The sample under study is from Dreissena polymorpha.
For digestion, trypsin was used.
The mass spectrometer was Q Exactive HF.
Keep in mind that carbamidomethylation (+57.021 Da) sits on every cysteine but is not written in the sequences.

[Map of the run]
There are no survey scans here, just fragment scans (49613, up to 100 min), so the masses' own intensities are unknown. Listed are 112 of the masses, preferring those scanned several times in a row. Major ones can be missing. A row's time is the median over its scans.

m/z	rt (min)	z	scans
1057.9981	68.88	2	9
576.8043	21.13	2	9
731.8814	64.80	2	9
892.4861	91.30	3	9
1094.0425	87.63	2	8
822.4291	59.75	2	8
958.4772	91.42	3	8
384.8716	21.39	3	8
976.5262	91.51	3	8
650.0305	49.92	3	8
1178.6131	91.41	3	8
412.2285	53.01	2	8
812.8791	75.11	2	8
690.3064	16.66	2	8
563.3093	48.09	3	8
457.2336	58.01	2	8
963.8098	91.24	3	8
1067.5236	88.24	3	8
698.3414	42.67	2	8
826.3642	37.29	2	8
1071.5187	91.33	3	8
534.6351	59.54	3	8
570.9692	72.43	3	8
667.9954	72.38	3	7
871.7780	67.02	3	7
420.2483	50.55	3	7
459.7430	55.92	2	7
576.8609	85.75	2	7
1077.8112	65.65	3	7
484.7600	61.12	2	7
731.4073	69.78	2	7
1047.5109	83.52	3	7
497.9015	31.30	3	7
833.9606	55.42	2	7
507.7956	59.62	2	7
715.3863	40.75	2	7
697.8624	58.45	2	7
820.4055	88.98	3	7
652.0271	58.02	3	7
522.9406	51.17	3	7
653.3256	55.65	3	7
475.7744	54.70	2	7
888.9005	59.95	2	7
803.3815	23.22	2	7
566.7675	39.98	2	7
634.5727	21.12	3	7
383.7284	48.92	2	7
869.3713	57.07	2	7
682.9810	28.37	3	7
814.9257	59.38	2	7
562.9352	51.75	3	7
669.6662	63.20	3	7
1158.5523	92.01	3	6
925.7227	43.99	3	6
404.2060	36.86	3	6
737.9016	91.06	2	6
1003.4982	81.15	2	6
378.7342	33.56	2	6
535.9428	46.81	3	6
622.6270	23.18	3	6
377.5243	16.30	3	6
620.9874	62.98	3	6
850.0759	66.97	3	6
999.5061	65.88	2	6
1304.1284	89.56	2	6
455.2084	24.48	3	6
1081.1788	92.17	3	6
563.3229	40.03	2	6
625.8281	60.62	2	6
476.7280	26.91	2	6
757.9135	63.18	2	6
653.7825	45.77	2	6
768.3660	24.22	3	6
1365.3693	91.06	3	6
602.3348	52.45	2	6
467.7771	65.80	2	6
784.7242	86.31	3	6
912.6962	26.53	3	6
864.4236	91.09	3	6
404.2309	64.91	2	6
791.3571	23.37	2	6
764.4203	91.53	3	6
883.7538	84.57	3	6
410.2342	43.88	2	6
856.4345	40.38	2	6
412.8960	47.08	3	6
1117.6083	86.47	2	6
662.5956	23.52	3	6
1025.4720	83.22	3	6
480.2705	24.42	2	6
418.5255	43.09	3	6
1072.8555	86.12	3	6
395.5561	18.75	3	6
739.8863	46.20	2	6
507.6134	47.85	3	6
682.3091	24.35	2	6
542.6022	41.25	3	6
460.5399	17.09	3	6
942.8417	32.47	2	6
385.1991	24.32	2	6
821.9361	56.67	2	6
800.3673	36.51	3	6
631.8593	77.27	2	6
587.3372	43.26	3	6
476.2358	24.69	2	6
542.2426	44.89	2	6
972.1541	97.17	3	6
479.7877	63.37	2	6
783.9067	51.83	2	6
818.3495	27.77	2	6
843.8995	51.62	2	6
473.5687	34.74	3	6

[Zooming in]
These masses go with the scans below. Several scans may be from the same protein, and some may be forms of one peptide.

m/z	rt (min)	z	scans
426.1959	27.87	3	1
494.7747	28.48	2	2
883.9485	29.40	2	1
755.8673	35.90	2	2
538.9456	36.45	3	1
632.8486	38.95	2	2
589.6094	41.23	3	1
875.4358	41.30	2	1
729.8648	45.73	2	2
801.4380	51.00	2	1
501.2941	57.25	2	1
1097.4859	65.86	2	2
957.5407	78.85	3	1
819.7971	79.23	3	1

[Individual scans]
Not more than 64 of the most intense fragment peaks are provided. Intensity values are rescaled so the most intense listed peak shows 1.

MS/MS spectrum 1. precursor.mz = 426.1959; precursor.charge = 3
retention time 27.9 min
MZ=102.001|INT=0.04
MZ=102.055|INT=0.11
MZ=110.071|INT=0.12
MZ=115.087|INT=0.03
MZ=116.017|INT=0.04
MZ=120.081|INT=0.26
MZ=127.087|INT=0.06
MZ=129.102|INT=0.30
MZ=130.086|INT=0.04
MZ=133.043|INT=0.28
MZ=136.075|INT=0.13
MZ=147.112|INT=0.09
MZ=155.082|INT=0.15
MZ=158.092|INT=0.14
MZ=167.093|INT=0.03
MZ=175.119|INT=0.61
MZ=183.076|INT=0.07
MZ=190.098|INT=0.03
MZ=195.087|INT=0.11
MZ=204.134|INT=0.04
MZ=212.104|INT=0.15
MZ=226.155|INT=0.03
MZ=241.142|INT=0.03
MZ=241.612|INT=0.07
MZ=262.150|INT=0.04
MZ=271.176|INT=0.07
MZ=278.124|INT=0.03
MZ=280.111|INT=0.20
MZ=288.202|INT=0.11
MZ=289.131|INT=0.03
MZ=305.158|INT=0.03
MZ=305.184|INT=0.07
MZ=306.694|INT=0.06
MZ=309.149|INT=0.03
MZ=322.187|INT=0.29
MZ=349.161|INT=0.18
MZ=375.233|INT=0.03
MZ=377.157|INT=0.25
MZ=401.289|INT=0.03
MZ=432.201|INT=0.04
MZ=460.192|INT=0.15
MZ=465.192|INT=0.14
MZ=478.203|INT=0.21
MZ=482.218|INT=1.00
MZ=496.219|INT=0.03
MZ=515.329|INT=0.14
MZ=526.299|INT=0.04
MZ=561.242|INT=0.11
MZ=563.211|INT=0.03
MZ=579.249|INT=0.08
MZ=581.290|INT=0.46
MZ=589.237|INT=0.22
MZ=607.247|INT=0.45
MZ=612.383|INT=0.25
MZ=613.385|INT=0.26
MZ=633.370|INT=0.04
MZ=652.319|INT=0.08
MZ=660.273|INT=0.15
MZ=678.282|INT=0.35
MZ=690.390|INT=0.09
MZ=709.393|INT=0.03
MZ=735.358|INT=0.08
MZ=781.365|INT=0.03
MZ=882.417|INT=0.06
Likeliest peptide: EAGHTEAVCFR
Certainty: 0.99
Alternatives: none found
Source protein: Triosephosphate isomerase (DPMN_130330, A0A9D4H4Y6)
Fragment matches:
a1: 102.055
imm. H: 110.071
imm. F: 120.081
imm. C(cam): 133.043
y1-NH3: 158.092
int. GH-CO: 167.093
y1: 175.119
b2-H2O: 183.076
int. GH: 195.087
y3²⁺: 241.612
y2-NH3: 305.158
y2: 322.187
b4-H2O: 377.157
y3-NH3: 465.192
b9²⁺: 478.203
y3: 482.218
b5: 496.219
y4: 581.290
b6-H2O: 607.247
y5: 652.319
b7-H2O: 678.282
y6: 781.365
y7: 882.417

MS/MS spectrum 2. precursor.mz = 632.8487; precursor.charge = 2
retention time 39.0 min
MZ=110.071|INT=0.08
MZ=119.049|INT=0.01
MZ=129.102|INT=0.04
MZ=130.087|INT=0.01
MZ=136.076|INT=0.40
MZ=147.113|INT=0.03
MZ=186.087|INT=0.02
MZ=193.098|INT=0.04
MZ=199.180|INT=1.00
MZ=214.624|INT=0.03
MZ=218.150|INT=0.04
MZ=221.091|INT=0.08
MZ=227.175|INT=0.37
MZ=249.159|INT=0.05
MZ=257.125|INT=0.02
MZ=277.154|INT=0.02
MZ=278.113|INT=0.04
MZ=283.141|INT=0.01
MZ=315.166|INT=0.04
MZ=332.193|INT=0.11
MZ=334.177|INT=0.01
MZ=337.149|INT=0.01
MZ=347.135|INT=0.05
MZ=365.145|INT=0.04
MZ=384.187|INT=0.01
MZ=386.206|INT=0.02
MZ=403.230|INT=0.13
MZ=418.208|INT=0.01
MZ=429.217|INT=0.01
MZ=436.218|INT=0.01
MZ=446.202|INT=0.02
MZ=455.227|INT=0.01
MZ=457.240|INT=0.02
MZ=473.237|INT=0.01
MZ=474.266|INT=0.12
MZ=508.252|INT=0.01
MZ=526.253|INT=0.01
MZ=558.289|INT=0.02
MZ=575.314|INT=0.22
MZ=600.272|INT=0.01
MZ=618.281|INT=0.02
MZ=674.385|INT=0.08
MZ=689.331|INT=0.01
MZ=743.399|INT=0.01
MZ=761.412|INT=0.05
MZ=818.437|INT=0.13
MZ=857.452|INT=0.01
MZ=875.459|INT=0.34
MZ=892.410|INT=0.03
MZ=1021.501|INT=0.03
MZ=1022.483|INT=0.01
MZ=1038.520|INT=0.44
Likeliest peptide: IIYGGSVTAANAK
Certainty: 0.99
Alternatives: none found
Source protein: Triosephosphate isomerase (DPMN_130330, A0A9D4H4Y6)
Fragment matches:
y1-H2O: 129.102
y1-NH3: 130.087
imm. Y: 136.076
y1: 147.113
int. AN: 186.087
int. YG-CO: 193.098
a2: 199.180
y2: 218.150
int. YG: 221.091
b2: 227.175
int. IY-CO: 249.159
int. AAN: 257.125
int. IY: 277.154
int. YGG: 278.113
y3-NH3: 315.166
y3: 332.193
int. IYG: 334.177
int. YGGS: 365.145
y4-NH3: 386.206
y4: 403.230
y5-NH3: 457.240
y5: 474.266
y6-NH3: 558.289
y6: 575.314
y7: 674.385
y8-H2O: 743.399
y8: 761.412
y9: 818.437
y10-H2O: 857.452
y10: 875.459
y11-NH3: 1021.501
y11: 1038.520

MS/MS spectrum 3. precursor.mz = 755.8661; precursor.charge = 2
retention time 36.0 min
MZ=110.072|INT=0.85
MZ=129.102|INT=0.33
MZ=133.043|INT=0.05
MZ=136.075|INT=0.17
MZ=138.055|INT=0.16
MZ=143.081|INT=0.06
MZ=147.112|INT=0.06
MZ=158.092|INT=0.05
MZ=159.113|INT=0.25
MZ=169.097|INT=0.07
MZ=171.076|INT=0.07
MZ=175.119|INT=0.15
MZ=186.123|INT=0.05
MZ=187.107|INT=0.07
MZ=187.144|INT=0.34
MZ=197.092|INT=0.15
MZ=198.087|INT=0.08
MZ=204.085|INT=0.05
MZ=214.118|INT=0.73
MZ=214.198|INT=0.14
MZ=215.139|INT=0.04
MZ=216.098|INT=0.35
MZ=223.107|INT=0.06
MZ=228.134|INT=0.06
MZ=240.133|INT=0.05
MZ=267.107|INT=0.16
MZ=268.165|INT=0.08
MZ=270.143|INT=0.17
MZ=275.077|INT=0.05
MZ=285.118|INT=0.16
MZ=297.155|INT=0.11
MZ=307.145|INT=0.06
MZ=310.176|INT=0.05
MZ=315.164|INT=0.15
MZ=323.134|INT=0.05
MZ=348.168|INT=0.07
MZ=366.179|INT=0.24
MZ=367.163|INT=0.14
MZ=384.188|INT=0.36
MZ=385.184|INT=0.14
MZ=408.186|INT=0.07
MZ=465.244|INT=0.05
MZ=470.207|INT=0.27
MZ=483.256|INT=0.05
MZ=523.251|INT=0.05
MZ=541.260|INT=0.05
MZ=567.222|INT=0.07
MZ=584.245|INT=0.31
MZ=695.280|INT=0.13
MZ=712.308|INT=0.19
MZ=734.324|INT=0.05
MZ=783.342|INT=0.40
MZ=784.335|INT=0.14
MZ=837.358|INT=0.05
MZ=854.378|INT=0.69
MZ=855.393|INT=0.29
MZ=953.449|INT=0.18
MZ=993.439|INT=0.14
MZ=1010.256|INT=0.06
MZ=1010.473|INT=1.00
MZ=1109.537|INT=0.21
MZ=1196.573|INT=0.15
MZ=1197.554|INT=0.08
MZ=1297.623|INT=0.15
Likeliest peptide: VNTSVGVAAQNCYK
Certainty: 0.90
Alternatives: none found
Source protein: Triosephosphate isomerase (DPMN_130330, A0A9D4H4Y6)
Fragment matches:
y1-H2O: 129.102
imm. C(cam): 133.043
imm. Y: 136.075
int. AA: 143.081
y1: 147.112
int. SV-CO: 159.113
int. SV-H2O: 169.097
a2: 186.123
int. SV: 187.107
b2-NH3: 197.092
int. NT-H2O: 198.087
b2: 214.118
int. NT: 216.098
int. GVA: 228.134
b3-H2O: 297.155
y2: 310.176
b3: 315.164
b4-H2O: 384.188
int. AAQN: 385.184
y3: 470.207
b5-H2O: 483.256
b6-NH3: 541.260
y4-NH3: 567.222
y4: 584.245
y5-NH3: 695.280
y5: 712.308
y6: 783.342
y7-NH3: 837.358
y7: 854.378
y8: 953.449
y9-NH3: 993.439
y9: 1010.473
y10: 1109.537
y11: 1196.573
y12: 1297.623

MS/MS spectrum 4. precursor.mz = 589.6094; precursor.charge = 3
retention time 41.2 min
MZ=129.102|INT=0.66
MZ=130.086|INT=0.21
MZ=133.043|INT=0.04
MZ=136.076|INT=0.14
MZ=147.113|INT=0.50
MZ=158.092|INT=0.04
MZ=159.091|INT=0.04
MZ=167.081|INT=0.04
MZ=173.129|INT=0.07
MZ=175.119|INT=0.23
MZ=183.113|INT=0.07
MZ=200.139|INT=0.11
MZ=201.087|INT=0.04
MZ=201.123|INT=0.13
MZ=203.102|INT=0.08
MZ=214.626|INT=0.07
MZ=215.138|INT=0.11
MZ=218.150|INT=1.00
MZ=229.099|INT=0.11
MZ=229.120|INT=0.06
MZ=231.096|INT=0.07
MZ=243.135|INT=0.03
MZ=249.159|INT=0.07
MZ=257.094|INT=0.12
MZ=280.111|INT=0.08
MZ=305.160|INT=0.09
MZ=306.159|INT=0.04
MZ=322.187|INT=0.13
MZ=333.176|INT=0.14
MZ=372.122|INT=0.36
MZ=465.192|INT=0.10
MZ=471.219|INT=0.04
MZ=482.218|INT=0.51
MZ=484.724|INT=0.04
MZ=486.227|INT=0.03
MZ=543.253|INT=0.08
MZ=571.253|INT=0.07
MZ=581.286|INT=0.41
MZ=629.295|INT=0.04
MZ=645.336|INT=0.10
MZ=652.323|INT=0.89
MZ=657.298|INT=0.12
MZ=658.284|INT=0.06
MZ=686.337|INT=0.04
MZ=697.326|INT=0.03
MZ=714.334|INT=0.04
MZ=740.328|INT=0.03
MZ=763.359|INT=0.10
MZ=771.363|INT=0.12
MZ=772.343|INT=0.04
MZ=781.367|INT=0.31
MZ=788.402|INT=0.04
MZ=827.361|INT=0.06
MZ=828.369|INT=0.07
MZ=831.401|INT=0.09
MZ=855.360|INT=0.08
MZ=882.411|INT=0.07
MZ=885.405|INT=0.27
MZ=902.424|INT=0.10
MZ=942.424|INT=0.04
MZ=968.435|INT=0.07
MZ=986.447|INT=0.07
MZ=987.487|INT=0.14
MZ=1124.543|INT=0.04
Likeliest peptide: LDEREAGNTEAVCFR
Certainty: 0.99
Alternatives: none found
Source protein: a variant or close relative of Triosephosphate isomerase (DPMN_130330, A0A9D4H4Y6)
Fragment matches:
imm. C(cam): 133.043
y1-NH3: 158.092
y1: 175.119
int. EA: 201.087
a2: 201.123
int. TE-CO: 203.102
b2: 229.120
int. TE: 231.096
y2-NH3: 305.160
y2: 322.187
y3-NH3: 465.192
y3: 482.218
b9-H2O²⁺: 484.724
int. EREA: 486.227
y4: 581.286
y5: 652.323
b6: 714.334
y6-H2O: 763.359
b7: 771.363
y6: 781.367
y14²⁺: 827.361
y7: 882.411
b8: 885.405
b9-H2O: 968.435
b9: 986.447

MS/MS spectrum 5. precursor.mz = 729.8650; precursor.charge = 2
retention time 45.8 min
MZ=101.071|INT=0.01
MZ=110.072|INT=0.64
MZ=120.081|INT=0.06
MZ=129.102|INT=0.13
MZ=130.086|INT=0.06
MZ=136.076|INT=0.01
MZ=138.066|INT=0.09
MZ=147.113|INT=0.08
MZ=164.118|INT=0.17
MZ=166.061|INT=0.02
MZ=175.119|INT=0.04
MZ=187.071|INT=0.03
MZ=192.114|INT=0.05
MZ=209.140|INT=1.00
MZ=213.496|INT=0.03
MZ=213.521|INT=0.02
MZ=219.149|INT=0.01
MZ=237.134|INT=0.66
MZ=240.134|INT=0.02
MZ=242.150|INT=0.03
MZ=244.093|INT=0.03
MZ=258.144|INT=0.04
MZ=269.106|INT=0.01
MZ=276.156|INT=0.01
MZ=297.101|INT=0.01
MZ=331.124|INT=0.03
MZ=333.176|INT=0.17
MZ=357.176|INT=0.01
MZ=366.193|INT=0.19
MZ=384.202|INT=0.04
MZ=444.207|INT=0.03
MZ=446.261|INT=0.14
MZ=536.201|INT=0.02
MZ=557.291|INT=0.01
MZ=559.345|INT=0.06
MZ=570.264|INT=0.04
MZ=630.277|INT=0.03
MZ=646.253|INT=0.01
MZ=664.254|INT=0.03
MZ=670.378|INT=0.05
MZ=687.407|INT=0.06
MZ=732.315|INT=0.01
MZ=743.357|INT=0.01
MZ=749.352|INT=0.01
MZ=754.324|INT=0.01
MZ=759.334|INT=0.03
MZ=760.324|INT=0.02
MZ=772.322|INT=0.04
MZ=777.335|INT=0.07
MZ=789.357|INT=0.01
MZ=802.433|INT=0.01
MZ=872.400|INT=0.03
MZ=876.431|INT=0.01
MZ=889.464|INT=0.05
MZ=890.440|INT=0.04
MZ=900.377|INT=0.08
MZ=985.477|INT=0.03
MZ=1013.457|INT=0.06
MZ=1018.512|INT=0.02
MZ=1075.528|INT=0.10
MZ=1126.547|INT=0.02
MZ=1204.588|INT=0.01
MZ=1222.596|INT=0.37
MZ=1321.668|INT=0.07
Likeliest peptide: HVFGESDQLIGEK
Certainty: 0.99
Alternatives: none found
Source protein: Triosephosphate isomerase (DPMN_130330, A0A9D4H4Y6)
Fragment matches:
imm. Q: 101.071
imm. H: 110.072
imm. F: 120.081
y1-H2O: 129.102
y1-NH3: 130.086
y1: 147.113
int. GE: 187.071
a2: 209.140
b2: 237.134
int. QL: 242.150
int. DQ: 244.093
y2-H2O: 258.144
y2: 276.156
int. SDQ: 331.124
y3: 333.176
int. DQL: 357.176
b3-H2O: 366.193
b3: 384.202
int. SDQL: 444.207
y4: 446.261
y5: 559.345
b5: 570.264
y6-NH3: 670.378
y6: 687.407
b7-H2O: 754.324
b7: 772.322
y7: 802.433
y8: 889.464
b8: 900.377
a9: 985.477
b9: 1013.457
y9: 1018.512
y10: 1075.528
b10: 1126.547
y11-H2O: 1204.588
y11: 1222.596
y12: 1321.668

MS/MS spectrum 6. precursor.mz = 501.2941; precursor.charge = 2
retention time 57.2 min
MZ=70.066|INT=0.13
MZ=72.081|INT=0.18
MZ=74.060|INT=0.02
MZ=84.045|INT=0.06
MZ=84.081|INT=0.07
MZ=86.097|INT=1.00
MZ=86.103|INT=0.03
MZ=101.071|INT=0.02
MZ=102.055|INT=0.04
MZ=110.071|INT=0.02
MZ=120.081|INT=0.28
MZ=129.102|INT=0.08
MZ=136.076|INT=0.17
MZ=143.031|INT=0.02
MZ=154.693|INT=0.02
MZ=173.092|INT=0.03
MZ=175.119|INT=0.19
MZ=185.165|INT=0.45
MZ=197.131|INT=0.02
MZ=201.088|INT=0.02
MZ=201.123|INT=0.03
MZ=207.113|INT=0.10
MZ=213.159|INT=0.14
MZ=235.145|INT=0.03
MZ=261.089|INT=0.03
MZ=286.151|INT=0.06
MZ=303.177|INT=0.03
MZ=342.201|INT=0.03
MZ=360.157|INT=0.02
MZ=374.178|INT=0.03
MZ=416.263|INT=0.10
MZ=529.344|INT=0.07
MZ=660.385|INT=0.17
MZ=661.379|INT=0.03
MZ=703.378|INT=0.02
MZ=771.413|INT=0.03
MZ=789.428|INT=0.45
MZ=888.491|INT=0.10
Likeliest peptide: IVEMLIQR
Certainty: 0.99
Alternatives: none found
Source protein: Protein kinase domain-containing protein (DPMN_108067, A0A9D4K8C6)
Fragment matches:
imm. V: 72.081
imm. E-H2O: 84.045
imm. L/I: 86.097
imm. Q: 101.071
imm. E: 102.055
y1: 175.119
a2: 185.165
b2: 213.159
int. EM: 261.089
y2-NH3: 286.151
y2: 303.177
b3: 342.201
int. VEM: 360.157
y3: 416.263
y4: 529.344
y5: 660.385
y6-H2O: 771.413
y6: 789.428
y7: 888.491

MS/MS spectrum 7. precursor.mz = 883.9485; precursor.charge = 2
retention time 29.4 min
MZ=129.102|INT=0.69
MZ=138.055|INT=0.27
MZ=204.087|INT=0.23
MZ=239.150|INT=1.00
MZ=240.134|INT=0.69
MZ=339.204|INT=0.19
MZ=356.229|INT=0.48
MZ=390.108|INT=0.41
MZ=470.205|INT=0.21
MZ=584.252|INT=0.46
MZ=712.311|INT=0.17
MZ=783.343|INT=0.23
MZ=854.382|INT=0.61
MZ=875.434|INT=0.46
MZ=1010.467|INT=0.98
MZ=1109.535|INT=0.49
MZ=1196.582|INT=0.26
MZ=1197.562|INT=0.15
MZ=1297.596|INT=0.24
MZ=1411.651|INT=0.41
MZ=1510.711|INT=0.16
Compared with scan 3, the neutral mass is about 256.16 Da heavier. The peaks in common include scan 3's y4, y5, y6, y7, y9, y10, y11 and y12.
Likeliest peptide: QKVNTSVGVAAQNCYK
Certainty: 0.99
Alternatives: none found
Source protein: Triosephosphate isomerase (DPMN_130330, A0A9D4H4Y6)
Fragment matches:
y1-H2O: 129.102
b2-H2O: 239.150
b2-NH3: 240.134
b3-NH3: 339.204
b3: 356.229
y3: 470.205
y4: 584.252
y5: 712.311
y6: 783.343
y7: 854.382
prec-NH3²⁺: 875.434
y9: 1010.467
y10: 1109.535
y11: 1196.582
y12: 1297.596
y13: 1411.651
y14: 1510.711

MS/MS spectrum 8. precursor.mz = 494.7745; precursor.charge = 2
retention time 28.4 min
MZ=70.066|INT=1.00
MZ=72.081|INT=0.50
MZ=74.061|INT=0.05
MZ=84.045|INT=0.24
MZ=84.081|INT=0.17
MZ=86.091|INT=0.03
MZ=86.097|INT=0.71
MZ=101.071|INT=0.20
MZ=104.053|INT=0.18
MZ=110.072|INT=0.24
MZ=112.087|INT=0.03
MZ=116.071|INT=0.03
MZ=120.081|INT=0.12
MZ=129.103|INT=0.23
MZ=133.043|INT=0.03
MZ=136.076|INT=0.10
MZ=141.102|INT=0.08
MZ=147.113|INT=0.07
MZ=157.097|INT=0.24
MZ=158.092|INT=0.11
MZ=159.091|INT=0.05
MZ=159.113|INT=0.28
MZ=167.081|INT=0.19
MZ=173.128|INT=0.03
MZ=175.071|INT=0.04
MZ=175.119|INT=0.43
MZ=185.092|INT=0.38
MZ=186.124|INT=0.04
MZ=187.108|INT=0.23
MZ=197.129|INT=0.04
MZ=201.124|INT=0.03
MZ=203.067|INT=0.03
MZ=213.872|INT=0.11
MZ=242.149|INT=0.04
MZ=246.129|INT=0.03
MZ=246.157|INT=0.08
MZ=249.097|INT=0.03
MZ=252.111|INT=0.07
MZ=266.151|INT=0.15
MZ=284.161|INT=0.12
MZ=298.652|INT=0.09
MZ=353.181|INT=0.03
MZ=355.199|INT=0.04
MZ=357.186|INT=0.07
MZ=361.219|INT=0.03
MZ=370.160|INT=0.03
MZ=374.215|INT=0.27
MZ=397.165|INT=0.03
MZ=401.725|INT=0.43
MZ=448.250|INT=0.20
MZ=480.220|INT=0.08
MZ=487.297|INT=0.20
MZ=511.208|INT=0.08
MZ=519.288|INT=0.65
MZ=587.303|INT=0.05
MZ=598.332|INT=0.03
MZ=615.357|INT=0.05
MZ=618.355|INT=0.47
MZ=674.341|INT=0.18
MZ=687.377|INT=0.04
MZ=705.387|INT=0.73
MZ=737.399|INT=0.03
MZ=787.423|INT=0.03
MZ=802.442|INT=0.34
Likeliest peptide: VSPSVASSVR
Certainty: 0.99
Alternatives: none found
Source protein: Triosephosphate isomerase (DPMN_130330, A0A9D4H4Y6)
Fragment matches:
imm. P: 70.066
imm. V: 72.081
imm. R-NH3: 112.087
int. SP-CO: 157.097
y1-NH3: 158.092
a2: 159.113
int. SP-H2O: 167.081
int. SS: 175.071
y1: 175.119
int. SP: 185.092
b2: 187.108
b3-H2O: 266.151
b3: 284.161
b4-H2O: 353.181
int. PSVA: 355.199
y3: 361.219
y8²⁺: 401.725
y4: 448.250
y5: 519.288
y6: 618.355
y7-H2O: 687.377
y7: 705.387
y8: 802.442

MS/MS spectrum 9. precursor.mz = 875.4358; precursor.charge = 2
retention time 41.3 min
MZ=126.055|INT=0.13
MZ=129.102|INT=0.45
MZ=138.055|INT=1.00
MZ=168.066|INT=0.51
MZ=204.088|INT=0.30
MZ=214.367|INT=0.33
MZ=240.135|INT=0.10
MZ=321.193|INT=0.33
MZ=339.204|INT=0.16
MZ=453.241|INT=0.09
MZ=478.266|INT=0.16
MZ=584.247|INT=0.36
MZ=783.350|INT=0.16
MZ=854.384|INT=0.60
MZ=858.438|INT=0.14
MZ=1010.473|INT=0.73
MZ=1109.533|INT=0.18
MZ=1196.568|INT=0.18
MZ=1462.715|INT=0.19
Compared with scan 7, the neutral mass is about 17.03 Da lighter. Recurring here: scan 7's y4, y6, y7, y9, y10 and y11. Moved by the same mass: that scan's b3 to 339.204.
Likeliest peptide: (-17.03)-QKVNTSVGVAAQNCYK
Certainty: 0.99
Alternatives: none found
Source protein: Triosephosphate isomerase (DPMN_130330, A0A9D4H4Y6)
Fragment matches:
y1-H2O: 129.102
b2: 240.135
b3-H2O: 321.193
b3: 339.204
b4: 453.241
y4: 584.247
y6: 783.350
y7: 854.384
y9: 1010.473
y10: 1109.533
y11: 1196.568

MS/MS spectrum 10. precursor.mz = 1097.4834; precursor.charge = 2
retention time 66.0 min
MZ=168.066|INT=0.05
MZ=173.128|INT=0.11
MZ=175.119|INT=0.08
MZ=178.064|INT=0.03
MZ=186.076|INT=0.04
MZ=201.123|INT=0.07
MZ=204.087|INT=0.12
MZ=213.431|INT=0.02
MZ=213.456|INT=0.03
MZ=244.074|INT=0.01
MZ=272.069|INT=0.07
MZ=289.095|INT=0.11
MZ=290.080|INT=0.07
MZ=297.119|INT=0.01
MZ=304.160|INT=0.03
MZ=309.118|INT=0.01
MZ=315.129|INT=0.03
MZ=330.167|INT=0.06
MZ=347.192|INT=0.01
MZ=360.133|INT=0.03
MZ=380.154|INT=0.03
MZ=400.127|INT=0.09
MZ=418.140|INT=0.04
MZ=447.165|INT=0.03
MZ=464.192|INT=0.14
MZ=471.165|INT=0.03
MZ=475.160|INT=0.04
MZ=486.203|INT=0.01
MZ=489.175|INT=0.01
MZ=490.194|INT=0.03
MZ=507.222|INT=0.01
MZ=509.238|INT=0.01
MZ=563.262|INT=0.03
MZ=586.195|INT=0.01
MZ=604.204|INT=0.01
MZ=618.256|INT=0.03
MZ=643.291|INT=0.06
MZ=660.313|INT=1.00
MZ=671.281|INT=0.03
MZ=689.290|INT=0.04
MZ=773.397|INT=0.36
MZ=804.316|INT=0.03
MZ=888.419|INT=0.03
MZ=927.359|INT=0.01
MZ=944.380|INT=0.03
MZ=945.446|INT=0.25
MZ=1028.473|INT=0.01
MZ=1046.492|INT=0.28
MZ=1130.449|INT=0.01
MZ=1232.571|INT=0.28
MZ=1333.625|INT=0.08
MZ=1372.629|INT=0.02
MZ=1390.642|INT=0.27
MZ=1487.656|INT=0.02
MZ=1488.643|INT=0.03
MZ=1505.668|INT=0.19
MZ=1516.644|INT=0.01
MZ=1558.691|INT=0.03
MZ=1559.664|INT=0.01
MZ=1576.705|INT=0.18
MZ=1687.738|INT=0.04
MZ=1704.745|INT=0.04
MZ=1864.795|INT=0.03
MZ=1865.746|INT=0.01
Likeliest peptide: SIECQADGTWTGDLPVCER
Certainty: 0.75
Alternatives: none found
Fragment matches:
a2: 173.128
y1: 175.119
b2: 201.123
int. EC-H2O: 272.069
int. CQ: 289.095
int. EC: 290.080
y2: 304.160
int. QAD: 315.129
b3: 330.167
int. CQA: 360.133
int. ECQ-H2O: 400.127
int. ECQ: 418.140
y3-NH3: 447.165
y3: 464.192
int. CQAD: 475.160
int. PVCE: 486.203
int. ECQA: 489.175
b4: 490.194
y4: 563.262
b5: 618.256
y5-NH3: 643.291
y5: 660.313
b6-H2O: 671.281
b6: 689.290
y6: 773.397
b7: 804.316
y7: 888.419
b9-H2O: 944.380
y8: 945.446
y9-H2O: 1028.473
y9: 1046.492
b10-H2O: 1130.449
y10: 1232.571
y11: 1333.625
y12-H2O: 1372.629
y12: 1390.642
y13-H2O: 1487.656
y13-NH3: 1488.643
y13: 1505.668
b14-H2O: 1516.644
y14-H2O: 1558.691
y14: 1576.705
y15-NH3: 1687.738
y16: 1864.795

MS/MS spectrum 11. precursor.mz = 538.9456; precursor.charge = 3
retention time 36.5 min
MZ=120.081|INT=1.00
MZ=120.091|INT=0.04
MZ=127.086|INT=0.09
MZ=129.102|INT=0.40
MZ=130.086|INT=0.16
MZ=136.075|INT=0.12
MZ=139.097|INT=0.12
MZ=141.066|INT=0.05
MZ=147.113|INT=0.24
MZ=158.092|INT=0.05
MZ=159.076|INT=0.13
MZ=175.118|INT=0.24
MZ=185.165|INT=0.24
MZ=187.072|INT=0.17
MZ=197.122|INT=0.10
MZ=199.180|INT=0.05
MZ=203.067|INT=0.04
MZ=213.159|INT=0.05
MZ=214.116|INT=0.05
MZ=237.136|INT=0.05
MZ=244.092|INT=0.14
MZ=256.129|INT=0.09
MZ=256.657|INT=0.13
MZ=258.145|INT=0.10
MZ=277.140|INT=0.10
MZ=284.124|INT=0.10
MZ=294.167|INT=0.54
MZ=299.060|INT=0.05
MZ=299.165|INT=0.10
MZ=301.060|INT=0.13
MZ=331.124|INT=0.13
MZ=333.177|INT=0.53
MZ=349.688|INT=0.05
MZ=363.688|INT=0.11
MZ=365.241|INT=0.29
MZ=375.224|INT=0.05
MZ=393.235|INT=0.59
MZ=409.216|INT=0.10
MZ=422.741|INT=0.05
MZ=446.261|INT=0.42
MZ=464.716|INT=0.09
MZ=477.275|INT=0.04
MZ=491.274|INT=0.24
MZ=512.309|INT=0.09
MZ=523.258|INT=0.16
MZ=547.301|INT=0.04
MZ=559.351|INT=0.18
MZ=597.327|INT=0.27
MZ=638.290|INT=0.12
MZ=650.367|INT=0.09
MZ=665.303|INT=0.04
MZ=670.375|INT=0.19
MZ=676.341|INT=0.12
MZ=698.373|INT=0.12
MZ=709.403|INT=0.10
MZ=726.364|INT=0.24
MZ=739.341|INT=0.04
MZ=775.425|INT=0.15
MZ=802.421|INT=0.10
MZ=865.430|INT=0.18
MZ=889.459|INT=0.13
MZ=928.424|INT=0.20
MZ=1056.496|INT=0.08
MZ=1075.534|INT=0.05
Against scan 5, the neutral mass is about 156.10 Da heavier. Shared peaks include that scan's y1, y3, y4, y5, y7, y8 and y10. Shifted by that mass: scan 5's b2 to 393.235 (b3 here), b5 to 726.364 (b6 here), b7 to 928.424 (b8 here), b8 to 1056.496 (b9 here).
Likeliest peptide: RHVFGESDQLIGEK
Certainty: 0.99
Alternatives: none found
Source protein: Triosephosphate isomerase (DPMN_130330, A0A9D4H4Y6)
Fragment matches:
imm. F: 120.081
y1-H2O: 129.102
y1-NH3: 130.086
y1: 147.113
int. GE-CO: 159.076
int. GE: 187.072
b3²⁺: 197.122
int. SD: 203.067
int. HV: 237.136
int. DQ: 244.092
y2-H2O: 258.145
b2-NH3: 277.140
b2: 294.167
b5²⁺: 299.165
int. SDQ: 331.124
y3: 333.177
b6²⁺: 363.688
a3: 365.241
b3-H2O: 375.224
b3: 393.235
y4: 446.261
b8²⁺: 464.716
y5: 559.351
b5: 597.327
y6-NH3: 670.375
a6: 698.373
b6: 726.364
y7: 802.421
y8: 889.459
b8: 928.424
b9: 1056.496
y10: 1075.534

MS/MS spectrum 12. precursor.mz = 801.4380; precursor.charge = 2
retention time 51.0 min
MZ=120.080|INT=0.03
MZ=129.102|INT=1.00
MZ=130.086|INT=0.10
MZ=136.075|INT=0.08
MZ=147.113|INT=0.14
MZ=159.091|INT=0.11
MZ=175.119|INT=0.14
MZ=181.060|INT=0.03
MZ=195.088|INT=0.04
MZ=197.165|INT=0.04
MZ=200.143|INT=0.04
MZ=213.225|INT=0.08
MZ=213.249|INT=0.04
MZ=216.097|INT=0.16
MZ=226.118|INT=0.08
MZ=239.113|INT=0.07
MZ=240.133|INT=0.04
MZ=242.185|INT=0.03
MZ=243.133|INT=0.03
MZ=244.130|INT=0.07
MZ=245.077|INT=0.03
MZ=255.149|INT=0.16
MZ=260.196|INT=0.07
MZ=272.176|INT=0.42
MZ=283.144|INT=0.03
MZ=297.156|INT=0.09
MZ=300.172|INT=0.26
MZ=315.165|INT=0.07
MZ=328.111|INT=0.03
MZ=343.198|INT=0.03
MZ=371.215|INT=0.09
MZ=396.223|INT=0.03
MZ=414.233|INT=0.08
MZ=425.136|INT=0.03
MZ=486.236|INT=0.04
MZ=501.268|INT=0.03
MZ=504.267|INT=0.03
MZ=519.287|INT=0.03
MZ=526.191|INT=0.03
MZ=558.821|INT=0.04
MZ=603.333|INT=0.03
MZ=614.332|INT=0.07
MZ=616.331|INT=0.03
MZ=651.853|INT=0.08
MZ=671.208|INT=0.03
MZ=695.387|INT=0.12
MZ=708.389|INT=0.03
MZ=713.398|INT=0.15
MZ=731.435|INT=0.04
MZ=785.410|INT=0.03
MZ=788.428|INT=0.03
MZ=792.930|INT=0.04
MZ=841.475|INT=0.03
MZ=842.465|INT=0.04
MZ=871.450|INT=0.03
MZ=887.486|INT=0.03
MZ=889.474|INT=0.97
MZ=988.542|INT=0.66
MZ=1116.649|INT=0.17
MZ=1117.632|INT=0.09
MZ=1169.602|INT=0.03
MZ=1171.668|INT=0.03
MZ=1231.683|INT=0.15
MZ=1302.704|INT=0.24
Against scan 8, the neutral mass is about 613.33 Da heavier. Shared peaks include scan 8's y1 and y5. Shifted by that mass, divided by the ion's charge: that scan's y6 to 1231.683 (y12 here), y8²⁺ to 708.389 (y14²⁺ here).
Likeliest peptide: WLADKVSPSVASSVR
Certainty: 0.99
Alternatives: none found
Source protein: Triosephosphate isomerase (DPMN_130330, A0A9D4H4Y6)
Fragment matches:
imm. W: 159.091
y1: 175.119
int. DK: 244.130
a2: 272.176
b2: 300.172
int. ADK: 315.165
int. DKV: 343.198
b3: 371.215
int. ADKV: 414.233
b4: 486.236
y5: 519.287
y11²⁺: 558.821
b5: 614.332
y12²⁺: 616.331
y13²⁺: 651.853
b6-H2O: 695.387
y14²⁺: 708.389
b6: 713.398
y8-NH3: 785.410
prec-NH3²⁺: 792.930
y9-H2O: 871.450
y9: 889.474
y10: 988.542
y11: 1116.649
y12: 1231.683
y13: 1302.704

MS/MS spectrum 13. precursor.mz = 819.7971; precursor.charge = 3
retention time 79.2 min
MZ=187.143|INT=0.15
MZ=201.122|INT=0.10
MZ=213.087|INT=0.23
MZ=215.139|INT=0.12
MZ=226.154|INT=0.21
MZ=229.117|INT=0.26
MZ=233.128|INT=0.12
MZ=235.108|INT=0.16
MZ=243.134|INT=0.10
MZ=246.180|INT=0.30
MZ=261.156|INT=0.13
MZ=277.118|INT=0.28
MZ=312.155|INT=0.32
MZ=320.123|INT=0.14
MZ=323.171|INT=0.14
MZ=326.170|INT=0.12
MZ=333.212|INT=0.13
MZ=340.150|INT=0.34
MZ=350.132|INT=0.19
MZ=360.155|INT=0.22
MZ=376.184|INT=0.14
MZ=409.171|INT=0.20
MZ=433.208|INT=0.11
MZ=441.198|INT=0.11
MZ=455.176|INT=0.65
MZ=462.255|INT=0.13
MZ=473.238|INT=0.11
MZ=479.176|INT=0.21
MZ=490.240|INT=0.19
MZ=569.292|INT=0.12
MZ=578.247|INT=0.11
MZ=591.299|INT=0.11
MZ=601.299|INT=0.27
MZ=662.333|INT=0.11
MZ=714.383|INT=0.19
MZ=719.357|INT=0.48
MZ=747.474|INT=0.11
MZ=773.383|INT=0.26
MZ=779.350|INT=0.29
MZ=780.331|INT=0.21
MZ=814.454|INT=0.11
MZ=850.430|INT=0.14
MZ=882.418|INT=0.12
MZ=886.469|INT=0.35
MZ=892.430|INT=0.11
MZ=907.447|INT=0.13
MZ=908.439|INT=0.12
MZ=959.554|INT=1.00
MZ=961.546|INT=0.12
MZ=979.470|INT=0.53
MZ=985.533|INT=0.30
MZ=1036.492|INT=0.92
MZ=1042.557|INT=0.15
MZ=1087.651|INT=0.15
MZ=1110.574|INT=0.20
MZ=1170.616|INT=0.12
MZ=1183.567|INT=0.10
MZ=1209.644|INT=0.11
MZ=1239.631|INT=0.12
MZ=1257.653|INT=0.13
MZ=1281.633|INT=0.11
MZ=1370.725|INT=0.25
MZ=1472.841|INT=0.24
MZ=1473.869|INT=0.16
Likeliest peptide: KPDIDGFLVGGASLKPDFIQIVK
Certainty: 0.99
Alternatives: none found
Source protein: Triosephosphate isomerase (DPMN_130330, A0A9D4H4Y6)
Fragment matches:
b2: 226.154
y2: 246.180
int. DGF: 320.123
b3-H2O: 323.171
int. PDI: 326.170
int. PDF: 360.155
int. DFI: 376.184
int. IDGF: 433.208
int. PDID: 441.198
int. PDFI: 473.238
b5: 569.292
int. PDFIQ: 601.299
int. PDFIQI: 714.383
y6: 747.474
b7: 773.383
b8: 886.469
y8: 959.554
b9: 985.533
b10: 1042.557
y9: 1087.651
b12: 1170.616
b13-H2O: 1239.631
b13: 1257.653
b14: 1370.725
y14: 1472.841

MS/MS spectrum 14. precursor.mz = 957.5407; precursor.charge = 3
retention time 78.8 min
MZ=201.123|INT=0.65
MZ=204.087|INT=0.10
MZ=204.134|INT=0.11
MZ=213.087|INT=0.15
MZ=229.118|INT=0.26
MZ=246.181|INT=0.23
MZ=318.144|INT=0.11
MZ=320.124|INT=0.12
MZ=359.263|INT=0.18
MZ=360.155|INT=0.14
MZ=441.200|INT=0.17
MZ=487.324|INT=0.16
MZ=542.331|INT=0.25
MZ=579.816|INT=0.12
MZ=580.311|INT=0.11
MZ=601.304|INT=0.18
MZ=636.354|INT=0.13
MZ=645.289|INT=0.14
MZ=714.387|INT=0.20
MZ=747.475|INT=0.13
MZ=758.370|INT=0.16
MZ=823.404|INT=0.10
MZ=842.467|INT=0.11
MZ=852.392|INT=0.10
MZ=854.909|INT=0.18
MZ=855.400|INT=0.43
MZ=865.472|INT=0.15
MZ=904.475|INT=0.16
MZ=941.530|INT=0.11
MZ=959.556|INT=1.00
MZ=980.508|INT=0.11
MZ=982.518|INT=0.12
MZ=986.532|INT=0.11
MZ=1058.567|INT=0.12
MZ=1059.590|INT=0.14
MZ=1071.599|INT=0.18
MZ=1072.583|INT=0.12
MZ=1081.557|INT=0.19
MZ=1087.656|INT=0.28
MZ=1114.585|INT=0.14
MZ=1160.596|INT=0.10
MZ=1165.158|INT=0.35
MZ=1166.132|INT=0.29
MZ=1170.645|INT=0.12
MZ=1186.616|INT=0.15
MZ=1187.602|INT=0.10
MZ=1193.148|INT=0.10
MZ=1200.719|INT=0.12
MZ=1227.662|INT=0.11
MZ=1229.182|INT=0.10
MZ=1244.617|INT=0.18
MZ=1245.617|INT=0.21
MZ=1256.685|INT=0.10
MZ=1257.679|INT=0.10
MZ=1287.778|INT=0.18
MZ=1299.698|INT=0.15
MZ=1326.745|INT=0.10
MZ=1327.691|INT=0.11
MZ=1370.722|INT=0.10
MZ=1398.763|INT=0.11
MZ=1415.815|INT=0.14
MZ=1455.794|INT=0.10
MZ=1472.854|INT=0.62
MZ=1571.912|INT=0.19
Against scan 13, this peptide measures about 413.23 Da heavier. Shared peaks include that scan's y2, y6, y8, y9 and y14. Shifted by that mass: scan 13's b5 to 982.518 (b9 here), b7 to 1186.616 (b11 here), b8 to 1299.698 (b12 here), b9 to 1398.763 (b13 here), b10 to 1455.794 (b14 here).
Likeliest peptide: DLGKKPDIDGFLVGGASLKPDFIQIVK
Certainty: 0.99
Alternatives: none found
Source protein: Triosephosphate isomerase (DPMN_130330, A0A9D4H4Y6)
Fragment matches:
a2: 201.123
int. PD: 213.087
b2: 229.118
y2: 246.181
int. DGF: 320.124
y3: 359.263
int. PDF: 360.155
int. PDID: 441.200
y4: 487.324
b5: 542.331
int. PDIDGF: 645.289
int. PDFIQI: 714.387
y6: 747.475
y8-H2O: 941.530
y8: 959.556
b9: 982.518
y9: 1087.656
y22²⁺: 1165.158
b11: 1186.616
y10: 1200.719
y23²⁺: 1229.182
b24²⁺: 1256.685
y11: 1287.778
b12: 1299.698
b13: 1398.763
y13: 1415.815
b14: 1455.794
y14: 1472.854
y15: 1571.912

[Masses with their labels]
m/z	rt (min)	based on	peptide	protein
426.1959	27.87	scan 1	EAGHTEAVCFR	Triosephosphate isomerase (A0A9D4H4Y6)
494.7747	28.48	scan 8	VSPSVASSVR	Triosephosphate isomerase (A0A9D4H4Y6)
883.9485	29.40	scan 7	QKVNTSVGVAAQNCYK	Triosephosphate isomerase (A0A9D4H4Y6)
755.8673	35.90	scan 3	VNTSVGVAAQNCYK	Triosephosphate isomerase (A0A9D4H4Y6)
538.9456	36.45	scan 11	RHVFGESDQLIGEK	Triosephosphate isomerase (A0A9D4H4Y6)
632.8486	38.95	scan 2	IIYGGSVTAANAK	Triosephosphate isomerase (A0A9D4H4Y6)
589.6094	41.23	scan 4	LDEREAGNTEAVCFR	a variant or close relative of Triosephosphate isomerase (A0A9D4H4Y6)
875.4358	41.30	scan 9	(-17.03)-QKVNTSVGVAAQNCYK	Triosephosphate isomerase (A0A9D4H4Y6)
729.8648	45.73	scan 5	HVFGESDQLIGEK	Triosephosphate isomerase (A0A9D4H4Y6)
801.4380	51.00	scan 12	WLADKVSPSVASSVR	Triosephosphate isomerase (A0A9D4H4Y6)
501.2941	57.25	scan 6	IVEMLIQR	Protein kinase domain-containing protein (A0A9D4K8C6)
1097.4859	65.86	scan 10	SIECQADGTWTGDLPVCER (uncertain)	-
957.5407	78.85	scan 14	DLGKKPDIDGFLVGGASLKPDFIQIVK	Triosephosphate isomerase (A0A9D4H4Y6)
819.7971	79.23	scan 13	KPDIDGFLVGGASLKPDFIQIVK	Triosephosphate isomerase (A0A9D4H4Y6)

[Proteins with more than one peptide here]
- Scans 1, 2, 3, 4, 5, 7, 8, 9, 11, 12, 13 and 14: 11 peptides of Triosephosphate isomerase (DPMN_130330, A0A9D4H4Y6) or of its close relatives.